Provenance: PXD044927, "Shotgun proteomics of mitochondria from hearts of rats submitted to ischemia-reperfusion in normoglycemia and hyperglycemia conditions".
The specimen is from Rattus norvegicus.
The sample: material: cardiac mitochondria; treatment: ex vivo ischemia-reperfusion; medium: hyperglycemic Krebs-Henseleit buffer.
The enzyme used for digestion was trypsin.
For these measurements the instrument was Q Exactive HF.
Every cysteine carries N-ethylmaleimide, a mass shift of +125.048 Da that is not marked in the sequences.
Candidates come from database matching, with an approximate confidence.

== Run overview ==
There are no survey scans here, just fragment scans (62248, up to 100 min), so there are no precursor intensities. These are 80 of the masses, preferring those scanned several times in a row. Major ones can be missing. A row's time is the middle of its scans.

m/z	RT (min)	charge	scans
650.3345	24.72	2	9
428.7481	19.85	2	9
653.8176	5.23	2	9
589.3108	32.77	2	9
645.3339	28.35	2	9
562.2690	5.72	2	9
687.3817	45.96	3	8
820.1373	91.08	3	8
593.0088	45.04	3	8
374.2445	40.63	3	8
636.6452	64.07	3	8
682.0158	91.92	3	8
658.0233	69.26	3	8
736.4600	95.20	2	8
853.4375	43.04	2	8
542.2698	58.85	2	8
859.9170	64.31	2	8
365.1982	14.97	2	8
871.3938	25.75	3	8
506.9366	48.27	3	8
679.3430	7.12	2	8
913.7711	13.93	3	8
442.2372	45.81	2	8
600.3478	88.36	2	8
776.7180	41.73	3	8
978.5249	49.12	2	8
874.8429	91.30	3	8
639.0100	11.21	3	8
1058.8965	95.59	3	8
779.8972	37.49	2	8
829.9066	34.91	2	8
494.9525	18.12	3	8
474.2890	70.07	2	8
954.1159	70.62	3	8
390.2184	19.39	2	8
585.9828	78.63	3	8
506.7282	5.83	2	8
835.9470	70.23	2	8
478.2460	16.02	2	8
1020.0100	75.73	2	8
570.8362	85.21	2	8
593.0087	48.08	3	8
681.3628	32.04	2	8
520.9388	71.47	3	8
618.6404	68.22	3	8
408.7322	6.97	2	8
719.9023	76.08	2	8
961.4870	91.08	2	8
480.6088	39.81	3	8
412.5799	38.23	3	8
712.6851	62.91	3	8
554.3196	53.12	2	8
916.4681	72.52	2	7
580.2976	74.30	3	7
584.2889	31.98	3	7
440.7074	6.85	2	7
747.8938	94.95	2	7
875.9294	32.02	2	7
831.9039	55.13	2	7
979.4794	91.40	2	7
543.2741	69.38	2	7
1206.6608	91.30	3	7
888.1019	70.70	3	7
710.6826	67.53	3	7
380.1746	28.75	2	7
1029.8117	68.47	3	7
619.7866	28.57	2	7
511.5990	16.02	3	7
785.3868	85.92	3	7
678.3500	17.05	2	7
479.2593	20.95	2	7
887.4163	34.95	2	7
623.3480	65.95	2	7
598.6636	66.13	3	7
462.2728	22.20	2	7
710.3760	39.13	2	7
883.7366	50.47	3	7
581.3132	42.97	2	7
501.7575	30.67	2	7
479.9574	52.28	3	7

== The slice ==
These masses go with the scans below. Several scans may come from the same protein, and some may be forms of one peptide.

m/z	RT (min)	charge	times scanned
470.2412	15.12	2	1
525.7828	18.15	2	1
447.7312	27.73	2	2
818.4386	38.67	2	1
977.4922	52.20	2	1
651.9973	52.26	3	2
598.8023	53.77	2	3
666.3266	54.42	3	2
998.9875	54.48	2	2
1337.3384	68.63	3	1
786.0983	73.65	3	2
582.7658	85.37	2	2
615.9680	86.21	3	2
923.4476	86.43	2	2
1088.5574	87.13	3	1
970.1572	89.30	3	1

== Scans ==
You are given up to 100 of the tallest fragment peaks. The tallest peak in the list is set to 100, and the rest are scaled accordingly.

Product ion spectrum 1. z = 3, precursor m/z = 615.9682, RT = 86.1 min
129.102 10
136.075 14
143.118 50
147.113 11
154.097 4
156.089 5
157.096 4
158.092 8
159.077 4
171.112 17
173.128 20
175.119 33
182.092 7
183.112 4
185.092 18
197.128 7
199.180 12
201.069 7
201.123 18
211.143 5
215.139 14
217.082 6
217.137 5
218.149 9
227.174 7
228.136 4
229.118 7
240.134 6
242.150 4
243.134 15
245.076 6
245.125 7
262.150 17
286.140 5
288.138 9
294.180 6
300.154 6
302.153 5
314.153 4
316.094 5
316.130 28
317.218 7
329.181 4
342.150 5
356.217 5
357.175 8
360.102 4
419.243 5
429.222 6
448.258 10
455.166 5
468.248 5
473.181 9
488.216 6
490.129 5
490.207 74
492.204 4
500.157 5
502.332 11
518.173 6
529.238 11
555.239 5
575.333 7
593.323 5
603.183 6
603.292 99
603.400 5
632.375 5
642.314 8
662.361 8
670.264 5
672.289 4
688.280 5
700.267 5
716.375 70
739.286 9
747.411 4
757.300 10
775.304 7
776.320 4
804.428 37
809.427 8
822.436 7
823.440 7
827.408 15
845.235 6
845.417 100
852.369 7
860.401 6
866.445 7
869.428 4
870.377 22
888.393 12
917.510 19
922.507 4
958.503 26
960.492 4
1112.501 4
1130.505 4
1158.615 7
Best hit: GLGTDEDSLIEIICSR
Est. probability: 99%
Runners-up: none close
Fragment assignments:
- 143.12: a2
- 158.09: y1-NH3
- 159.08: int(GT)
- 171.11: b2
- 173.13: int(SL-CO)
- 175.12: y1
- 183.11: int(SL-H2O)
- 199.18: int(LI-CO)
- 201.12: int(SL)
- 215.14: int(IE-CO)
- 217.08: int(TD)
- 227.17: int(LI)
- 228.14: b3
- 243.13: int(IE)
- 245.08: int(DE)
- 245.13: y2-NH3
- 262.15: y2
- 302.15: y4^2
- 314.15: int(IC-CO)
- 316.09: int(CS)
- 329.18: b4
- 342.15: int(IC)
- 356.22: int(LIE)
- 360.10: int(DED)
- 473.18: y3-NH3
- 490.21: y3
- 555.24: b6-H2O
- 603.29: y4
- 670.26: b7-H2O
- 688.28: b7
- 716.38: y5
- 757.30: b8-H2O
- 775.30: b8
- 827.41: y6-H2O
- 845.42: y6
- 860.40: a9
- 870.38: b9-H2O
- 888.39: b9
- 958.50: y7
- 1112.50: b11-H2O
- 1158.62: y9

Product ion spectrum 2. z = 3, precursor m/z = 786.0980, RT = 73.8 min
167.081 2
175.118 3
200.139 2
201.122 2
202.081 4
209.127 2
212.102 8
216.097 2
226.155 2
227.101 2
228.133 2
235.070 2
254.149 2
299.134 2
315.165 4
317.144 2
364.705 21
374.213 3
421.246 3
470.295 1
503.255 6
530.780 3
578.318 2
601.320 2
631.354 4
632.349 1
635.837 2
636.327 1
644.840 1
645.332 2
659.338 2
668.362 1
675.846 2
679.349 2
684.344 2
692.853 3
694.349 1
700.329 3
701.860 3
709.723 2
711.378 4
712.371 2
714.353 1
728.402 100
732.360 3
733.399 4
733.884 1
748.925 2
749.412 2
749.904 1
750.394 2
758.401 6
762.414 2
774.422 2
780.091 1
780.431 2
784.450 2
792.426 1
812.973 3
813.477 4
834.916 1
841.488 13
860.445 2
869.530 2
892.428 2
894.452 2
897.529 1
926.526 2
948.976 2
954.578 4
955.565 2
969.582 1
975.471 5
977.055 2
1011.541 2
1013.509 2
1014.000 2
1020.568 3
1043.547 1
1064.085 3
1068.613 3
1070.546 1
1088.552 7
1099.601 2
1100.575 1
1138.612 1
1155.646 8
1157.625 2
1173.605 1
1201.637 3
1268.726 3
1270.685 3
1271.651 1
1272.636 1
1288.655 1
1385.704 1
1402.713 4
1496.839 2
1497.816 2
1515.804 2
Best hit: no peptide assigned

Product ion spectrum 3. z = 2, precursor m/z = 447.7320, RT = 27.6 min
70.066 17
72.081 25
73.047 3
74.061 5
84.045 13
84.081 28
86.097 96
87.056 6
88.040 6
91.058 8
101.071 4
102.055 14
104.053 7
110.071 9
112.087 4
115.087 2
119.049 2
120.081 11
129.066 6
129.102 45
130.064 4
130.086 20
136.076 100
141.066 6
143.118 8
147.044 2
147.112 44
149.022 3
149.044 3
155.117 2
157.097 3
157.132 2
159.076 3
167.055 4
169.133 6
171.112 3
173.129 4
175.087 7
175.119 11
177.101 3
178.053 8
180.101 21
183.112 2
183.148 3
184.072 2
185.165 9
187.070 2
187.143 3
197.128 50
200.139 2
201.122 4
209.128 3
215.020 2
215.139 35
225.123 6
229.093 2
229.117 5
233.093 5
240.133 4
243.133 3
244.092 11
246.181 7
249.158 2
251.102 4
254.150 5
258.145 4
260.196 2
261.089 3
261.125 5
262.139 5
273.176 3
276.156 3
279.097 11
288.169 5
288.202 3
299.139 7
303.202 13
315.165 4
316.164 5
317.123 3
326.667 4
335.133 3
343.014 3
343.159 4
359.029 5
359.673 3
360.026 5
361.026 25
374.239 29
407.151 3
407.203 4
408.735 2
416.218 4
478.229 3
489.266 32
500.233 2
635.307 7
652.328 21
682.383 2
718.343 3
Best hit: ELYDAGVK
Est. probability: 99%
Runners-up: none close
Fragment assignments:
- 72.08: imm V
- 84.05: imm E-H2O
- 84.08: imm K-NH3
- 86.10: imm L/I
- 88.04: imm D
- 101.07: int(AG-CO)
- 102.06: a1
- 129.07: int(AG)
- 129.10: y1-H2O
- 130.09: y1-NH3
- 136.08: imm Y
- 147.11: y1
- 157.10: int(GV)
- 159.08: int(DA-CO)
- 187.07: int(DA)
- 215.14: a2
- 225.12: b2-H2O
- 243.13: b2
- 244.09: int(DAG)
- 246.18: y2
- 251.10: int(YD-CO)
- 279.10: int(YD)
- 303.20: y3
- 326.67: y6^2
- 343.16: int(DAGV)
- 374.24: y4
- 489.27: y5
- 635.31: y6-NH3
- 652.33: y6

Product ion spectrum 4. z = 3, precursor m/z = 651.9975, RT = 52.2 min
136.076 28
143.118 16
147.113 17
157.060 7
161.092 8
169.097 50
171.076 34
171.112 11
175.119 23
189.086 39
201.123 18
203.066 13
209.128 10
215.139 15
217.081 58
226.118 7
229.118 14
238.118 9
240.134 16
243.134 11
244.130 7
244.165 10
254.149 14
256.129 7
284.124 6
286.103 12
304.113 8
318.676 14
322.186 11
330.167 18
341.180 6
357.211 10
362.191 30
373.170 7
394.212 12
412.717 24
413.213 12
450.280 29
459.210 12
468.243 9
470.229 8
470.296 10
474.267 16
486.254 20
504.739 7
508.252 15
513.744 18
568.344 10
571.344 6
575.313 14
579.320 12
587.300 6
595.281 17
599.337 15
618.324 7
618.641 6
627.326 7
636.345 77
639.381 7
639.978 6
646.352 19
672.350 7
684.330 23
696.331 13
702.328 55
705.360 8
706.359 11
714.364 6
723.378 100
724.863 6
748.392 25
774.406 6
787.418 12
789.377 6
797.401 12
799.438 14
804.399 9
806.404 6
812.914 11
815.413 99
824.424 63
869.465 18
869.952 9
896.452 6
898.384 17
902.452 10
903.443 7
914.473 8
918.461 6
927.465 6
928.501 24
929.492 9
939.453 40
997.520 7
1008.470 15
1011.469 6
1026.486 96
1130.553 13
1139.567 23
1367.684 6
Best hit: TDLEKDIISDTSGEFRK
Est. probability: 99%
Runners-up: none close
Fragment assignments:
- 147.11: y1
- 189.09: a2
- 201.12: int(IS)
- 203.07: int(SD)
- 215.14: int(LE-CO)
- 217.08: b2
- 229.12: int(DL)
- 243.13: int(LE)
- 244.13: int(KD)
- 286.10: int(SDT-H2O)
- 304.11: int(SDT)
- 318.68: y5^2
- 330.17: b3
- 357.21: int(KDI)
- 362.19: y6^2
- 373.17: int(EKD)
- 412.72: y7^2
- 450.28: y3
- 459.21: b4
- 470.23: y8^2
- 470.30: int(KDII)
- 486.25: int(DLEK)
- 504.74: y9-H2O^2
- 513.74: y9^2
- 579.32: y4
- 587.30: b5
- 618.32: y5-H2O
- 636.35: y5
- 684.33: y12^2
- 702.33: b6
- 705.36: y6-H2O
- 706.36: y6-NH3
- 723.38: y6
- 748.39: y13^2
- 787.42: a7
- 797.40: b7-H2O
- 804.40: y14-NH3^2
- 806.40: y7-H2O
- 812.91: y14^2
- 815.41: b7
- 824.42: y7
- 869.47: y15^2
- 918.46: y16-NH3^2
- 928.50: b8
- 939.45: y8
- 997.52: b9-H2O
- 1008.47: y9-H2O
- 1026.49: y9
- 1130.55: b10
- 1139.57: y10
- 1367.68: y12

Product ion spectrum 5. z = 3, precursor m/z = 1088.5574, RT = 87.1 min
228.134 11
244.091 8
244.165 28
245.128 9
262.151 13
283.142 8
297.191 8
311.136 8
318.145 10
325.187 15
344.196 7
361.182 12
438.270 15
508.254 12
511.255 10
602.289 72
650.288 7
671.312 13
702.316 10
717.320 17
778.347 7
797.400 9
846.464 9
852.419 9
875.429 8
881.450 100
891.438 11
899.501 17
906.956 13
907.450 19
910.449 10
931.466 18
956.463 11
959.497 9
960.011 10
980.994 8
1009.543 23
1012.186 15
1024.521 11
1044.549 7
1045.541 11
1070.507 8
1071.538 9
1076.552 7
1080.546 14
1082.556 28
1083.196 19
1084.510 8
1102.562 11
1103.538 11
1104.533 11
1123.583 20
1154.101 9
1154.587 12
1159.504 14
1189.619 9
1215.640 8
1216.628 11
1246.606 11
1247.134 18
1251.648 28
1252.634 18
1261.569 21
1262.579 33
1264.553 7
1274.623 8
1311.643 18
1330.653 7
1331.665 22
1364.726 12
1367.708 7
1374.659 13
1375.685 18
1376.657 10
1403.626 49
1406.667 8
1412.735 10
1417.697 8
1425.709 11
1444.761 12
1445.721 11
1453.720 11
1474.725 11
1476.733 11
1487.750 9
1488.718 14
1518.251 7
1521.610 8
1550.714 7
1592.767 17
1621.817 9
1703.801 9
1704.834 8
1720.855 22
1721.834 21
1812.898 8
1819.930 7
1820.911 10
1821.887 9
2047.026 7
Best hit: EVKGDLENAFLNLVQCIQNKPLYFADR as its M+1 isotope
Est. probability: 90%
Runners-up: EVKGDLENAFLN[Deamidated]LVQCIQNKPLYFADR 10%
Fragment assignments (first sequence):
- 361.18: y3
- 508.25: y4
- 511.26: b5-H2O
- 671.31: y5
- 852.42: y13-NH3^2
- 881.45: y7
- 910.45: y14^2
- 956.46: b9
- 1009.54: y8
- 1012.19: y25^3
- 1080.55: y17^2
- 1082.56: precursor-NH3^3
- 1103.54: b10
- 1104.53: b10 13C
- 1123.58: y9
- 1154.10: y18^2
- 1189.62: y19^2
- 1216.63: b11
- 1251.65: y10
- 1330.65: b12
- 1331.67: b12 13C
- 1364.73: y11
- 1367.71: y22^2
- 1425.71: b13-H2O
- 1453.72: y24^2
- 1592.77: y12
- 1703.80: y13-NH3
- 1720.86: y13
- 1819.93: y14
- 2047.03: y16

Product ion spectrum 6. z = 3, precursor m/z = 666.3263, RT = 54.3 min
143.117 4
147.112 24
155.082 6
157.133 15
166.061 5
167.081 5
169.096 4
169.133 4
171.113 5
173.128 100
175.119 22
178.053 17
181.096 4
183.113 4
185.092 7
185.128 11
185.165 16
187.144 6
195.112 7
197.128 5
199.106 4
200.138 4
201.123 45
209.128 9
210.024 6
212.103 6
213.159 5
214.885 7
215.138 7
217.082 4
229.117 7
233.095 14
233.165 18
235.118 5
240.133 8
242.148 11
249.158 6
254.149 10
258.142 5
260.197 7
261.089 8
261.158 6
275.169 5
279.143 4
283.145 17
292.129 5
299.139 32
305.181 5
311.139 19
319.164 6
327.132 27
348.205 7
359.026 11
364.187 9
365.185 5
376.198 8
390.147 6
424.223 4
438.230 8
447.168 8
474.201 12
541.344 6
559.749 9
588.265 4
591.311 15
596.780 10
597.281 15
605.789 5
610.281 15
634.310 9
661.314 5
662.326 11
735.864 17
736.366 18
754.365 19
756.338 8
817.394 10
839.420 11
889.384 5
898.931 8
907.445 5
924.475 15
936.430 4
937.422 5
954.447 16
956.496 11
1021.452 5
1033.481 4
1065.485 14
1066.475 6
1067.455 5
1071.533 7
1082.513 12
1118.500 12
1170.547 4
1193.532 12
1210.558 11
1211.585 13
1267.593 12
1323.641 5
Best hit: SLYYFIQQDTKGDYQK
Est. probability: 99%
Runners-up: none close
Fragment assignments:
- 147.11: y1
- 173.13: a2
- 183.11: b2-H2O
- 201.12: b2
- 258.14: y2-NH3
- 275.17: y2
- 364.19: b3
- 424.22: int(YFI)
- 438.23: y3
- 474.20: int(YYF)
- 596.78: y10-H2O^2
- 597.28: y10-NH3^2
- 605.79: y10^2
- 610.28: y5
- 662.33: y11^2
- 735.86: y12^2
- 736.37: y12^2 13C
- 817.39: y13^2
- 839.42: y7
- 898.93: y14^2
- 936.43: y8-H2O
- 937.42: y8-NH3
- 954.45: y8
- 1065.49: y9-NH3
- 1082.51: y9
- 1193.53: y10-NH3
- 1210.56: y10
- 1323.64: y11

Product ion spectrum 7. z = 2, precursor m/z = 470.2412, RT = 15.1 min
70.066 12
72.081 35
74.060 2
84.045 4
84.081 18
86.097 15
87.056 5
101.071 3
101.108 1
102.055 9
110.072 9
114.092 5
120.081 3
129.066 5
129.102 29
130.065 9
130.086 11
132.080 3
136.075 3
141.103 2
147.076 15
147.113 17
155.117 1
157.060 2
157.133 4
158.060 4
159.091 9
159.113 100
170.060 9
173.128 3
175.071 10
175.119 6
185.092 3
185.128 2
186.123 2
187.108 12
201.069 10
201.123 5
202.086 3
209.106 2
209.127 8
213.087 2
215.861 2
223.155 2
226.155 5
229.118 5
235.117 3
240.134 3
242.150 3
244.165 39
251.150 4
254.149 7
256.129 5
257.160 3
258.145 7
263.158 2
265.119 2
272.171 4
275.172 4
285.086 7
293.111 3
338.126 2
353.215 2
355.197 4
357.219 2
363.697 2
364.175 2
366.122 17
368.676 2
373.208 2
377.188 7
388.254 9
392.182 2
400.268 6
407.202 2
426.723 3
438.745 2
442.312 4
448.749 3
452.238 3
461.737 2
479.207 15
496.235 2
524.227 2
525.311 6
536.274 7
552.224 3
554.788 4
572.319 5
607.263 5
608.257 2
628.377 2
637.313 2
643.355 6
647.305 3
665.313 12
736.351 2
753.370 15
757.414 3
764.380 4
Best hit: SVCHLQK
Est. probability: 99%
Runners-up: none close
Fragment assignments:
- 72.08: imm V
- 84.05: imm Q-NH3
- 84.08: imm K-NH3
- 86.10: imm L/I
- 101.07: imm Q
- 101.11: imm K
- 110.07: imm H
- 129.10: y1-H2O
- 130.09: y1-NH3
- 147.11: y1
- 159.11: a2
- 187.11: b2
- 257.16: y2-H2O
- 258.15: y2-NH3
- 263.16: y4^2
- 275.17: y2
- 368.68: y5-NH3^2
- 377.19: y5^2
- 388.25: y3
- 426.72: y6^2
- 479.21: int(CHL)
- 524.23: a4
- 525.31: y4
- 552.22: b4
- 607.26: int(CHLQ)
- 637.31: a5
- 665.31: b5
- 753.37: y5

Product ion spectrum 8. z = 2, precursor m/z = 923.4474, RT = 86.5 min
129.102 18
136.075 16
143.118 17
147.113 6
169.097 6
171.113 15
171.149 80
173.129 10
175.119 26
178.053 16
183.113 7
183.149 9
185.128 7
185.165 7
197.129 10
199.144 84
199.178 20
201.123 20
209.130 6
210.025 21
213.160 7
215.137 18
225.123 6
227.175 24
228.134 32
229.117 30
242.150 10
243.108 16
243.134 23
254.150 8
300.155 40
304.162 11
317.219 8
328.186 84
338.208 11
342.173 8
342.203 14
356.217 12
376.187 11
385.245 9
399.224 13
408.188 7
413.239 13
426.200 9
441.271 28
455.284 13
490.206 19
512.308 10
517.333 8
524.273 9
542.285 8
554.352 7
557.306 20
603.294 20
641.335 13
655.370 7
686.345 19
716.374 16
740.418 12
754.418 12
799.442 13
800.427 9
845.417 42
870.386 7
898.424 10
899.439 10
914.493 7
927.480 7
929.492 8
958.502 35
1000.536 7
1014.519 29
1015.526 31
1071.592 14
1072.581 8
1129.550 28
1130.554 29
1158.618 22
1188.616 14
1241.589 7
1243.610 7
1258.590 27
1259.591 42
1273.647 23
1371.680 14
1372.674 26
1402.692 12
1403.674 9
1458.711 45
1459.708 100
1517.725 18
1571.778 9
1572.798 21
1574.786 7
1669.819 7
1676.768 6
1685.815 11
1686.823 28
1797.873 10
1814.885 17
Same neutral mass as scan 1, in a different charge state and at about the same time. Shared peaks include that scan's b3, y1, y3, y4, y5, y6, y7 and y9.
Best hit: GLGTDEDSLIEIICSR
Est. probability: 99%
Runners-up: none close
Fragment assignments:
- 143.12: a2
- 171.11: b2
- 175.12: y1
- 228.13: b3
- 426.20: b5-H2O
- 490.21: y3
- 603.29: y4
- 716.37: y5
- 845.42: y6
- 870.39: b9-H2O
- 958.50: y7
- 1071.59: y8
- 1158.62: y9
- 1243.61: b12
- 1273.65: y10
- 1402.69: y11
- 1517.73: y12

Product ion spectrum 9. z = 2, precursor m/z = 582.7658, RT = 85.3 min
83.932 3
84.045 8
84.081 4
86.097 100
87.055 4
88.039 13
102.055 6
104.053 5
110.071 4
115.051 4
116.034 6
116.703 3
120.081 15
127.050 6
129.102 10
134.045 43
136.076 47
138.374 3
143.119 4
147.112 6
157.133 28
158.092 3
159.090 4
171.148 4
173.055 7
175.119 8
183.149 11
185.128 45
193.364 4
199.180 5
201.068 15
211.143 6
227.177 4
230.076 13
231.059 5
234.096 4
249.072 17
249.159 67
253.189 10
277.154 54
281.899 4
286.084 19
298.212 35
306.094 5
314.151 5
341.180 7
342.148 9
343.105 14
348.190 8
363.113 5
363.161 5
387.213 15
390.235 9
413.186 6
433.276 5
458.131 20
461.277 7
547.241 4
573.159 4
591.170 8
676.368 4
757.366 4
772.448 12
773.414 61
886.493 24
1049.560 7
Best hit: ALLYLCGGDD
Est. probability: 99%
Runners-up: none close
Fragment assignments:
- 86.10: imm L/I
- 88.04: imm D
- 116.03: y1-H2O
- 134.05: y1
- 136.08: imm Y
- 157.13: a2
- 185.13: b2
- 230.08: int(GGD)
- 231.06: y2-H2O
- 249.07: y2
- 298.21: b3
- 306.09: y3
- 343.11: int(CGG)
- 363.11: y4
- 390.24: int(LLY)
- 458.13: int(CGGD)
- 461.28: b4
- 573.16: y5-H2O
- 591.17: y5

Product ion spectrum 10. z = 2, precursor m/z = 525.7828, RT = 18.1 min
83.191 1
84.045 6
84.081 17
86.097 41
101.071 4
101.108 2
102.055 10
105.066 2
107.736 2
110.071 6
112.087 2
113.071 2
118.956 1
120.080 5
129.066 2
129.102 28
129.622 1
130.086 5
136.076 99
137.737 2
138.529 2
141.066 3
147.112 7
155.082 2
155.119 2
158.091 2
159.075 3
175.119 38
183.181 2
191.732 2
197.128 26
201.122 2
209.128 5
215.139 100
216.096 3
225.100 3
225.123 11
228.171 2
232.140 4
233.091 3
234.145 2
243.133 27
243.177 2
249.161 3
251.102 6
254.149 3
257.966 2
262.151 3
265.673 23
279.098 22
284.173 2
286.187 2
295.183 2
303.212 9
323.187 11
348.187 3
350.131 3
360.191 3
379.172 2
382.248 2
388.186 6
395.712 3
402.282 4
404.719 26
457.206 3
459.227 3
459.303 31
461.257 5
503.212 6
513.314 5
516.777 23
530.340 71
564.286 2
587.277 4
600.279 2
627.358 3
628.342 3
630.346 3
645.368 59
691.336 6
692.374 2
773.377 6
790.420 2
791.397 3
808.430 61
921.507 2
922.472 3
Against scan 3, the neutral mass is about 156.10 Da heavier. Recurring here: scan 3's b2. Shifted by that mass: that scan's y1 to 303.21 (y2 here), y2 to 402.28 (y3 here), y3 to 459.30 (y4 here), y4 to 530.34 (y5 here), y5 to 645.37 (y6 here).
Best hit: ELYDAGVKR
Est. probability: 99%
Runners-up: none close
Fragment assignments:
- 84.05: imm E-H2O
- 84.08: imm K-NH3
- 86.10: imm L/I
- 101.07: int(AG-CO)
- 101.11: imm K
- 102.06: a1
- 112.09: imm R-NH3
- 129.07: int(AG)
- 136.08: imm Y
- 158.09: y1-NH3
- 175.12: y1
- 215.14: a2
- 225.12: b2-H2O
- 228.17: int(VK)
- 243.13: b2
- 251.10: int(YD-CO)
- 265.67: y5^2
- 279.10: int(YD)
- 286.19: y2-NH3
- 303.21: y2
- 323.19: y6^2
- 350.13: int(YDA)
- 388.19: b3-H2O
- 395.71: y7-H2O^2
- 402.28: y3
- 404.72: y7^2
- 459.30: y4
- 461.26: y8^2
- 503.21: b4-H2O
- 513.31: y5-NH3
- 516.78: precursor-H2O^2
- 530.34: y5
- 627.36: y6-H2O
- 628.34: y6-NH3
- 645.37: y6
- 790.42: y7-H2O
- 791.40: y7-NH3
- 808.43: y7
- 921.51: y8

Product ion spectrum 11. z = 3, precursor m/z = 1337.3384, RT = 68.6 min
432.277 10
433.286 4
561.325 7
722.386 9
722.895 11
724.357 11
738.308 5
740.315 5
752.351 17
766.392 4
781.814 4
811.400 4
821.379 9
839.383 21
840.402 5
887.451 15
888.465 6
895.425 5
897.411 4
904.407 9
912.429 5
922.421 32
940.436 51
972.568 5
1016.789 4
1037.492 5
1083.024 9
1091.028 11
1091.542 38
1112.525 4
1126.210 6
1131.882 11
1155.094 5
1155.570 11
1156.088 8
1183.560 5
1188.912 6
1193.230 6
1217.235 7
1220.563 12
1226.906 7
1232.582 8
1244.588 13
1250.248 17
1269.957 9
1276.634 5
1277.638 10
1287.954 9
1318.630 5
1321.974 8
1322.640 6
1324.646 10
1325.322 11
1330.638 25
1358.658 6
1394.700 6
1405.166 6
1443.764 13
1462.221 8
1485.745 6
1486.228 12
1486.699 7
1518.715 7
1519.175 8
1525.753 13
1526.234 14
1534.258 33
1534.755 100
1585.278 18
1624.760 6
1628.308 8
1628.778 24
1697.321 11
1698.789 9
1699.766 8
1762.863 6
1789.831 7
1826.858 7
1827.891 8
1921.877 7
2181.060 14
Best hit: LSLEGDHSTPPSAYGSVKPYTN[Deamidated]FDAERDALNIETAIK as its M+2 isotope
Est. probability: 75%
Runners-up: LSLEGDHSTPPSAYGSVKPYTNFDAERDALNIETAIK as its M+3 isotope 15%
Fragment assignments (first sequence):
- 432.28: y4
- 561.33: y5
- 722.39: y13^2
- 724.36: a7
- 752.35: b7
- 821.38: b8-H2O
- 839.38: b8
- 922.42: b9-H2O
- 940.44: b9
- 972.57: y9
- 1037.49: b10
- 1083.02: y19-NH3^2
- 1091.54: y19^2
- 1155.57: y20^2
- 1318.63: b25^2
- 1330.64: precursor-H2O^3
- 1358.66: y24^2
- 1443.76: y13
- 1486.23: y27^2
- 1518.72: b28^2
- 1525.75: y28-H2O^2
- 1526.23: y28-NH3^2
- 1534.76: y28^2
- 1585.28: y29^2
- 1628.78: y30^2
- 1697.32: y31^2
- 1698.79: b17
- 1826.86: b18

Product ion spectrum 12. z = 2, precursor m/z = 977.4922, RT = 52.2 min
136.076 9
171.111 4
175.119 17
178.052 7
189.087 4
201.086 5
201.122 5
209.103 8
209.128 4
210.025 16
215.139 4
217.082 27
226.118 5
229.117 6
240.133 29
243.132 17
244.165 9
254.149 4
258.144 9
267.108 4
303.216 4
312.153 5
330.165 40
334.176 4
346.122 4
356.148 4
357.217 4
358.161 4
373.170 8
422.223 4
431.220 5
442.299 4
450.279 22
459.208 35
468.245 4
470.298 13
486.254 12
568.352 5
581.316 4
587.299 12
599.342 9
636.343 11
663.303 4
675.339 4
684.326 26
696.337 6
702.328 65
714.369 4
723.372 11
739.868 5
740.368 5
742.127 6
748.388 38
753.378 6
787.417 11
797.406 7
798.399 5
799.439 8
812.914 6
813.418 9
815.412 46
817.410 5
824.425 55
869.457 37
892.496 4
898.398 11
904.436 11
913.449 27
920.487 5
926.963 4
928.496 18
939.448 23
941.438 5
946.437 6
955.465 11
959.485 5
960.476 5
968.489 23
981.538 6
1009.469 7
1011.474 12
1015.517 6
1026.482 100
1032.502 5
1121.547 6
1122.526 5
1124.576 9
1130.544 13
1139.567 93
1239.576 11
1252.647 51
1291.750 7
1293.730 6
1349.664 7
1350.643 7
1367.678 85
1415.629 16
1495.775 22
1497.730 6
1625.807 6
Same neutral mass as scan 4, at another charge and at about the same time. The peaks in common include scan 4's y7, y8, y9, y10, y12, y13^2, y14^2 and y15^2.
Best hit: TDLEKDIISDTSGEFRK
Est. probability: 99%
Runners-up: none close
Fragment assignments:
- 189.09: a2
- 201.12: int(IS)
- 215.14: int(LE-CO)
- 217.08: b2
- 229.12: int(DL)
- 240.13: int(EK-H2O)
- 243.13: int(LE)
- 258.14: int(EK)
- 303.22: y2
- 312.15: b3-H2O
- 330.17: b3
- 358.16: int(DLE)
- 373.17: int(EKD)
- 450.28: y3
- 459.21: b4
- 470.30: int(KDII)
- 486.25: int(DLEK)
- 587.30: b5
- 636.34: y5
- 675.34: y12-H2O^2
- 684.33: b6-H2O
- 702.33: b6
- 723.37: y6
- 739.87: y13-NH3^2
- 740.37: y13-NH3^2 13C
- 748.39: y13^2
- 787.42: a7
- 797.41: b7-H2O
- 812.91: y14^2
- 813.42: y14^2 13C
- 815.41: b7
- 824.43: y7
- 869.46: y15^2
- 904.44: b16^2
- 926.96: y16^2
- 928.50: b8
- 939.45: y8
- 968.49: precursor-H2O^2
- 1015.52: b9
- 1026.48: y9
- 1121.55: y10-H2O
- 1122.53: y10-NH3
- 1130.54: b10
- 1139.57: y10
- 1252.65: y11
- 1349.66: y12-H2O
- 1350.64: y12-NH3
- 1367.68: y12
- 1495.78: y13

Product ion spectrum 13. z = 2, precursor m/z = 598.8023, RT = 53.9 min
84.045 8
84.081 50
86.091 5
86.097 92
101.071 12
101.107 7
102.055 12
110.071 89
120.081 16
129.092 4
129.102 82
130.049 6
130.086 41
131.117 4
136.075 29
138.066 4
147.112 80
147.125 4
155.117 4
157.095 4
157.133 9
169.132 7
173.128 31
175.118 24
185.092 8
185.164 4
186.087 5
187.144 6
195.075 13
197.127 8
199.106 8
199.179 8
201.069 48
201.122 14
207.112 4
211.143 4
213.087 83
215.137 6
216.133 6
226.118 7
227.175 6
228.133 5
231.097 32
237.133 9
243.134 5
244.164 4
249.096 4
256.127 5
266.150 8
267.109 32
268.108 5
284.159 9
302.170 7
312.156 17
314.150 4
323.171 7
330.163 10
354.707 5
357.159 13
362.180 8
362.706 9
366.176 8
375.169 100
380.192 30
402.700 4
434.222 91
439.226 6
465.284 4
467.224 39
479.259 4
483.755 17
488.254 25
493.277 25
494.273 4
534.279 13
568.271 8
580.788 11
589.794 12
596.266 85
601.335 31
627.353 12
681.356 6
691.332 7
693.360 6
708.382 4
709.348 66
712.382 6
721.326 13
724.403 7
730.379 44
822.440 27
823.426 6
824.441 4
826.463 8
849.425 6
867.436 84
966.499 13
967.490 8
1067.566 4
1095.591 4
Best hit: [Acetyl]-STVHEILCK
Est. probability: 99%
Runners-up: none close
Fragment assignments:
- 84.05: imm E-H2O
- 84.08: imm K-NH3
- 86.10: imm L/I
- 101.11: imm K
- 102.06: a1
- 110.07: imm H
- 129.10: y1-H2O
- 130.05: b1
- 130.09: y1-NH3
- 147.11: y1
- 173.13: int(TV-CO)
- 199.18: int(IL-CO)
- 201.12: int(TV)
- 213.09: b2-H2O
- 215.14: int(EI-CO)
- 227.18: int(IL)
- 231.10: b2
- 237.13: int(VH)
- 243.13: int(EI)
- 249.10: int(HE-H2O)
- 267.11: int(HE)
- 302.17: a3
- 312.16: b3-H2O
- 330.16: b3
- 357.16: y2-H2O
- 362.18: int(HEI-H2O)
- 366.18: int(VHE)
- 375.17: y2
- 380.19: int(HEI)
- 434.22: y6^2
- 439.23: a4
- 467.22: b4
- 479.26: int(VHEI)
- 483.76: y7^2
- 488.25: y3
- 493.28: int(HEIL)
- 534.28: y8^2
- 568.27: a5
- 589.79: precursor-H2O^2
- 596.27: b5
- 601.34: y4
- 681.36: a6
- 709.35: b6
- 730.38: y5
- 822.44: b7
- 849.43: y6-H2O
- 867.44: y6
- 966.50: y7

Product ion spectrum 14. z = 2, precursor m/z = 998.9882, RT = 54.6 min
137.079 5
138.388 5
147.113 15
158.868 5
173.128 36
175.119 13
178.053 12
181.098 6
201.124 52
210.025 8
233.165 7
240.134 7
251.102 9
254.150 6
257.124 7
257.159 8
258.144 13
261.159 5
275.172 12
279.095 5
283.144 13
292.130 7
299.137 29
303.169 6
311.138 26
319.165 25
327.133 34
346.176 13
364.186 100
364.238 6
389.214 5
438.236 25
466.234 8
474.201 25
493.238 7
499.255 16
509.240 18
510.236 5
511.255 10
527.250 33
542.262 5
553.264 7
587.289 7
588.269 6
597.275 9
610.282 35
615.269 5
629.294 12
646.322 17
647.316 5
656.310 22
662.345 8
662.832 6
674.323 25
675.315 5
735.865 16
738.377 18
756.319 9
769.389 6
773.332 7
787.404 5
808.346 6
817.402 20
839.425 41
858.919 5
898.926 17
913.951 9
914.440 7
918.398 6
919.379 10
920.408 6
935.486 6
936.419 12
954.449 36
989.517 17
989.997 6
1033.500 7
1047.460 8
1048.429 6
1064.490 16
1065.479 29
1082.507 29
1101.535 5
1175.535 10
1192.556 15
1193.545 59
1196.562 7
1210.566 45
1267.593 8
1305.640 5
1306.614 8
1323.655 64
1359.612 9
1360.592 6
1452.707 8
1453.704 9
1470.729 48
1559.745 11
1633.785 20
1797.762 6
The same neutral mass as scan 6, at another charge and at about the same time. Recurring here: scan 6's y7, y8, y9, y10, y11, y12^2, y13^2 and y14^2.
Best hit: SLYYFIQQDTKGDYQK
Est. probability: 99%
Runners-up: none close
Fragment assignments:
- 147.11: y1
- 173.13: a2
- 201.12: b2
- 233.17: int(FI-CO)
- 257.12: int(QQ)
- 257.16: y2-H2O
- 258.14: y2-NH3
- 261.16: int(FI)
- 275.17: y2
- 283.14: int(YF-CO)
- 292.13: int(YQ)
- 299.14: int(YY-CO)
- 311.14: int(YF)
- 327.13: int(YY)
- 346.18: b3-H2O
- 364.19: b3
- 438.24: y3
- 474.20: int(YYF)
- 499.26: a4
- 509.24: b4-H2O
- 527.25: b4
- 553.26: y4
- 587.29: int(LYYF)
- 597.28: y10-NH3^2
- 610.28: y5
- 646.32: a5
- 656.31: b5-H2O
- 674.32: b5
- 735.87: y12^2
- 738.38: y6
- 769.39: b6-H2O
- 787.40: b6
- 817.40: y13^2
- 839.43: y7
- 898.93: y14^2
- 954.45: y8
- 1064.49: y9-H2O
- 1065.48: y9-NH3
- 1082.51: y9
- 1192.56: y10-H2O
- 1193.55: y10-NH3
- 1210.57: y10
- 1305.64: y11-H2O
- 1306.61: y11-NH3
- 1323.66: y11
- 1452.71: y12-H2O
- 1453.70: y12-NH3
- 1470.73: y12
- 1559.75: b13
- 1633.79: y13

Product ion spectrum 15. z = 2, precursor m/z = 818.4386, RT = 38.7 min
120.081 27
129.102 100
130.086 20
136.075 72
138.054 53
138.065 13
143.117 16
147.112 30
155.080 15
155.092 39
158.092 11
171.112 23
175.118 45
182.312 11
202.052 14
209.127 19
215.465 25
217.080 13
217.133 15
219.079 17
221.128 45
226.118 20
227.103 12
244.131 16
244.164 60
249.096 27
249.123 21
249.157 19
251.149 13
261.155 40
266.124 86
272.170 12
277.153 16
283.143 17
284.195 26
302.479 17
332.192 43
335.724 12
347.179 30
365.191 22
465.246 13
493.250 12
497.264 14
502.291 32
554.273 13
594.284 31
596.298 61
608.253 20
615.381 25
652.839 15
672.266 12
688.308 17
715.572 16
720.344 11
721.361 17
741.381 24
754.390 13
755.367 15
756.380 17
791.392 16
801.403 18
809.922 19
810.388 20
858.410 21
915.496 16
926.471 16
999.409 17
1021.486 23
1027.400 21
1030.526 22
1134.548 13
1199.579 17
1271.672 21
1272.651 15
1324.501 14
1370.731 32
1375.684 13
Best hit: HQVQIDHYLGLANK
Est. probability: 90%
Runners-up: none close
Fragment assignments:
- 129.10: y1-H2O
- 130.09: y1-NH3
- 136.08: imm Y
- 143.12: int(LG-CO)
- 147.11: y1
- 171.11: int(LG)
- 244.13: y2-NH3
- 249.10: b2-NH3
- 249.16: int(YL-CO)
- 261.16: y2
- 266.12: b2
- 277.15: int(YL)
- 284.20: int(LGL)
- 332.19: y3
- 347.18: b3-H2O
- 365.19: b3
- 493.25: b4
- 502.29: y5
- 596.30: b10^2
- 615.38: y6
- 652.84: b11^2
- 721.36: b6
- 741.38: y13-NH3^2
- 809.92: precursor-NH3^2
- 858.41: b7
- 915.50: y8
- 1021.49: b8
- 1030.53: y9
- 1134.55: b9
- 1271.67: y11
- 1370.73: y12
- 1375.68: b12

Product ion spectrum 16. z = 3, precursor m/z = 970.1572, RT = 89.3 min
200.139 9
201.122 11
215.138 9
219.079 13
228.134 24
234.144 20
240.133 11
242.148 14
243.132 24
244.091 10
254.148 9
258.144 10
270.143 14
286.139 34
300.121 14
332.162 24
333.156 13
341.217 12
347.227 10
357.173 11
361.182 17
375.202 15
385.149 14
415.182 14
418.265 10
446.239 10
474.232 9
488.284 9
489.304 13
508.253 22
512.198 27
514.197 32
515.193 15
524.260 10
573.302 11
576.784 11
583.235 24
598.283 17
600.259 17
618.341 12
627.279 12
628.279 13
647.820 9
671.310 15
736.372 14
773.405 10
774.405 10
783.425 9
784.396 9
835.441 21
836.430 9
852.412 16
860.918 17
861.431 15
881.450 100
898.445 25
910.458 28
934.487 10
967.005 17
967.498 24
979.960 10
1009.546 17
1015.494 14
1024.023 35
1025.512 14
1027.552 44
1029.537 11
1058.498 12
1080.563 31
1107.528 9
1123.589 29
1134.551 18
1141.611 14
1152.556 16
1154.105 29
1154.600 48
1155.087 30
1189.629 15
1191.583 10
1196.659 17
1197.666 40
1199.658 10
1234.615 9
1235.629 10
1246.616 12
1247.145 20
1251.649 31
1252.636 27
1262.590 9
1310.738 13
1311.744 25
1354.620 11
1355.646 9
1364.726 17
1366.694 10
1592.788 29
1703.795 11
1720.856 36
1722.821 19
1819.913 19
Best hit: GDLENAFLNLVQCIQNKPLYFADR as its M+2 isotope
Est. probability: 98%
Runners-up: none close
Fragment assignments:
- 258.14: a3
- 286.14: b3
- 333.16: int(NAF)
- 341.22: int(LNL)
- 361.18: y3
- 375.20: int(FLN)
- 415.18: b4
- 446.24: int(NAFL)
- 488.28: int(FLNL)
- 508.25: y4
- 512.20: b5-NH3
- 583.24: b6-NH3
- 600.26: b6
- 671.31: y5
- 784.40: y6
- 852.41: y13-NH3^2
- 860.92: y13^2
- 881.45: y7
- 910.46: y14^2
- 967.01: y15^2
- 967.50: y15^2 13C
- 1009.55: y8
- 1024.02: y16^2
- 1080.56: y17^2
- 1123.59: y9
- 1154.11: y18^2
- 1154.60: y18^2 13C
- 1189.63: y19^2
- 1191.58: b20-NH3^2
- 1234.62: y10-NH3
- 1235.63: y10-NH3 13C
- 1251.65: y10
- 1364.73: y11
- 1592.79: y12
- 1703.80: y13-NH3
- 1720.86: y13
- 1819.91: y14

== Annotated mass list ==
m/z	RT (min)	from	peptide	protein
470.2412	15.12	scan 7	SVCHLQK	Anxa2
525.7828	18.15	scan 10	ELYDAGVKR	Anxa2
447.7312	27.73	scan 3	ELYDAGVK	Anxa2
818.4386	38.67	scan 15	HQVQIDHYLGLANK	Rtn4
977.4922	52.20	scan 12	TDLEKDIISDTSGEFRK	Anxa2
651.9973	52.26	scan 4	TDLEKDIISDTSGEFRK	Anxa2
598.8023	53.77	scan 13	[Acetyl]-STVHEILCK	Anxa2
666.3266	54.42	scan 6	SLYYFIQQDTKGDYQK	Anxa2
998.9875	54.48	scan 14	SLYYFIQQDTKGDYQK	Anxa2
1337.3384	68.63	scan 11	LSLEGDHSTPPSAYGSVKPYTN[Deamidated]FDAERDALNIETAIK as its M+2 isotope (uncertain)	Anxa2
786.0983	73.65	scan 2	unlabelled	-
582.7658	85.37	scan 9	ALLYLCGGDD	Anxa2
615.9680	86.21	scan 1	GLGTDEDSLIEIICSR	Anxa2
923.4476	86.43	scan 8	GLGTDEDSLIEIICSR	Anxa2
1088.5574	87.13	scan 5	EVKGDLENAFLNLVQCIQNKPLYFADR as its M+1 isotope	Anxa2
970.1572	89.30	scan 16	GDLENAFLNLVQCIQNKPLYFADR as its M+2 isotope	Anxa2

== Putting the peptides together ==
- Scans 1, 3, 4, 5, 6, 7, 8, 9, 10, 11, 12, 13, 14 and 16: 11 peptides of Annexin A2 (Anxa2, Q07936). These scans cover residues 2-47, 120-135, 153-169, 197-205, 221-227, 247-273 and 314-339 of its 339 residues.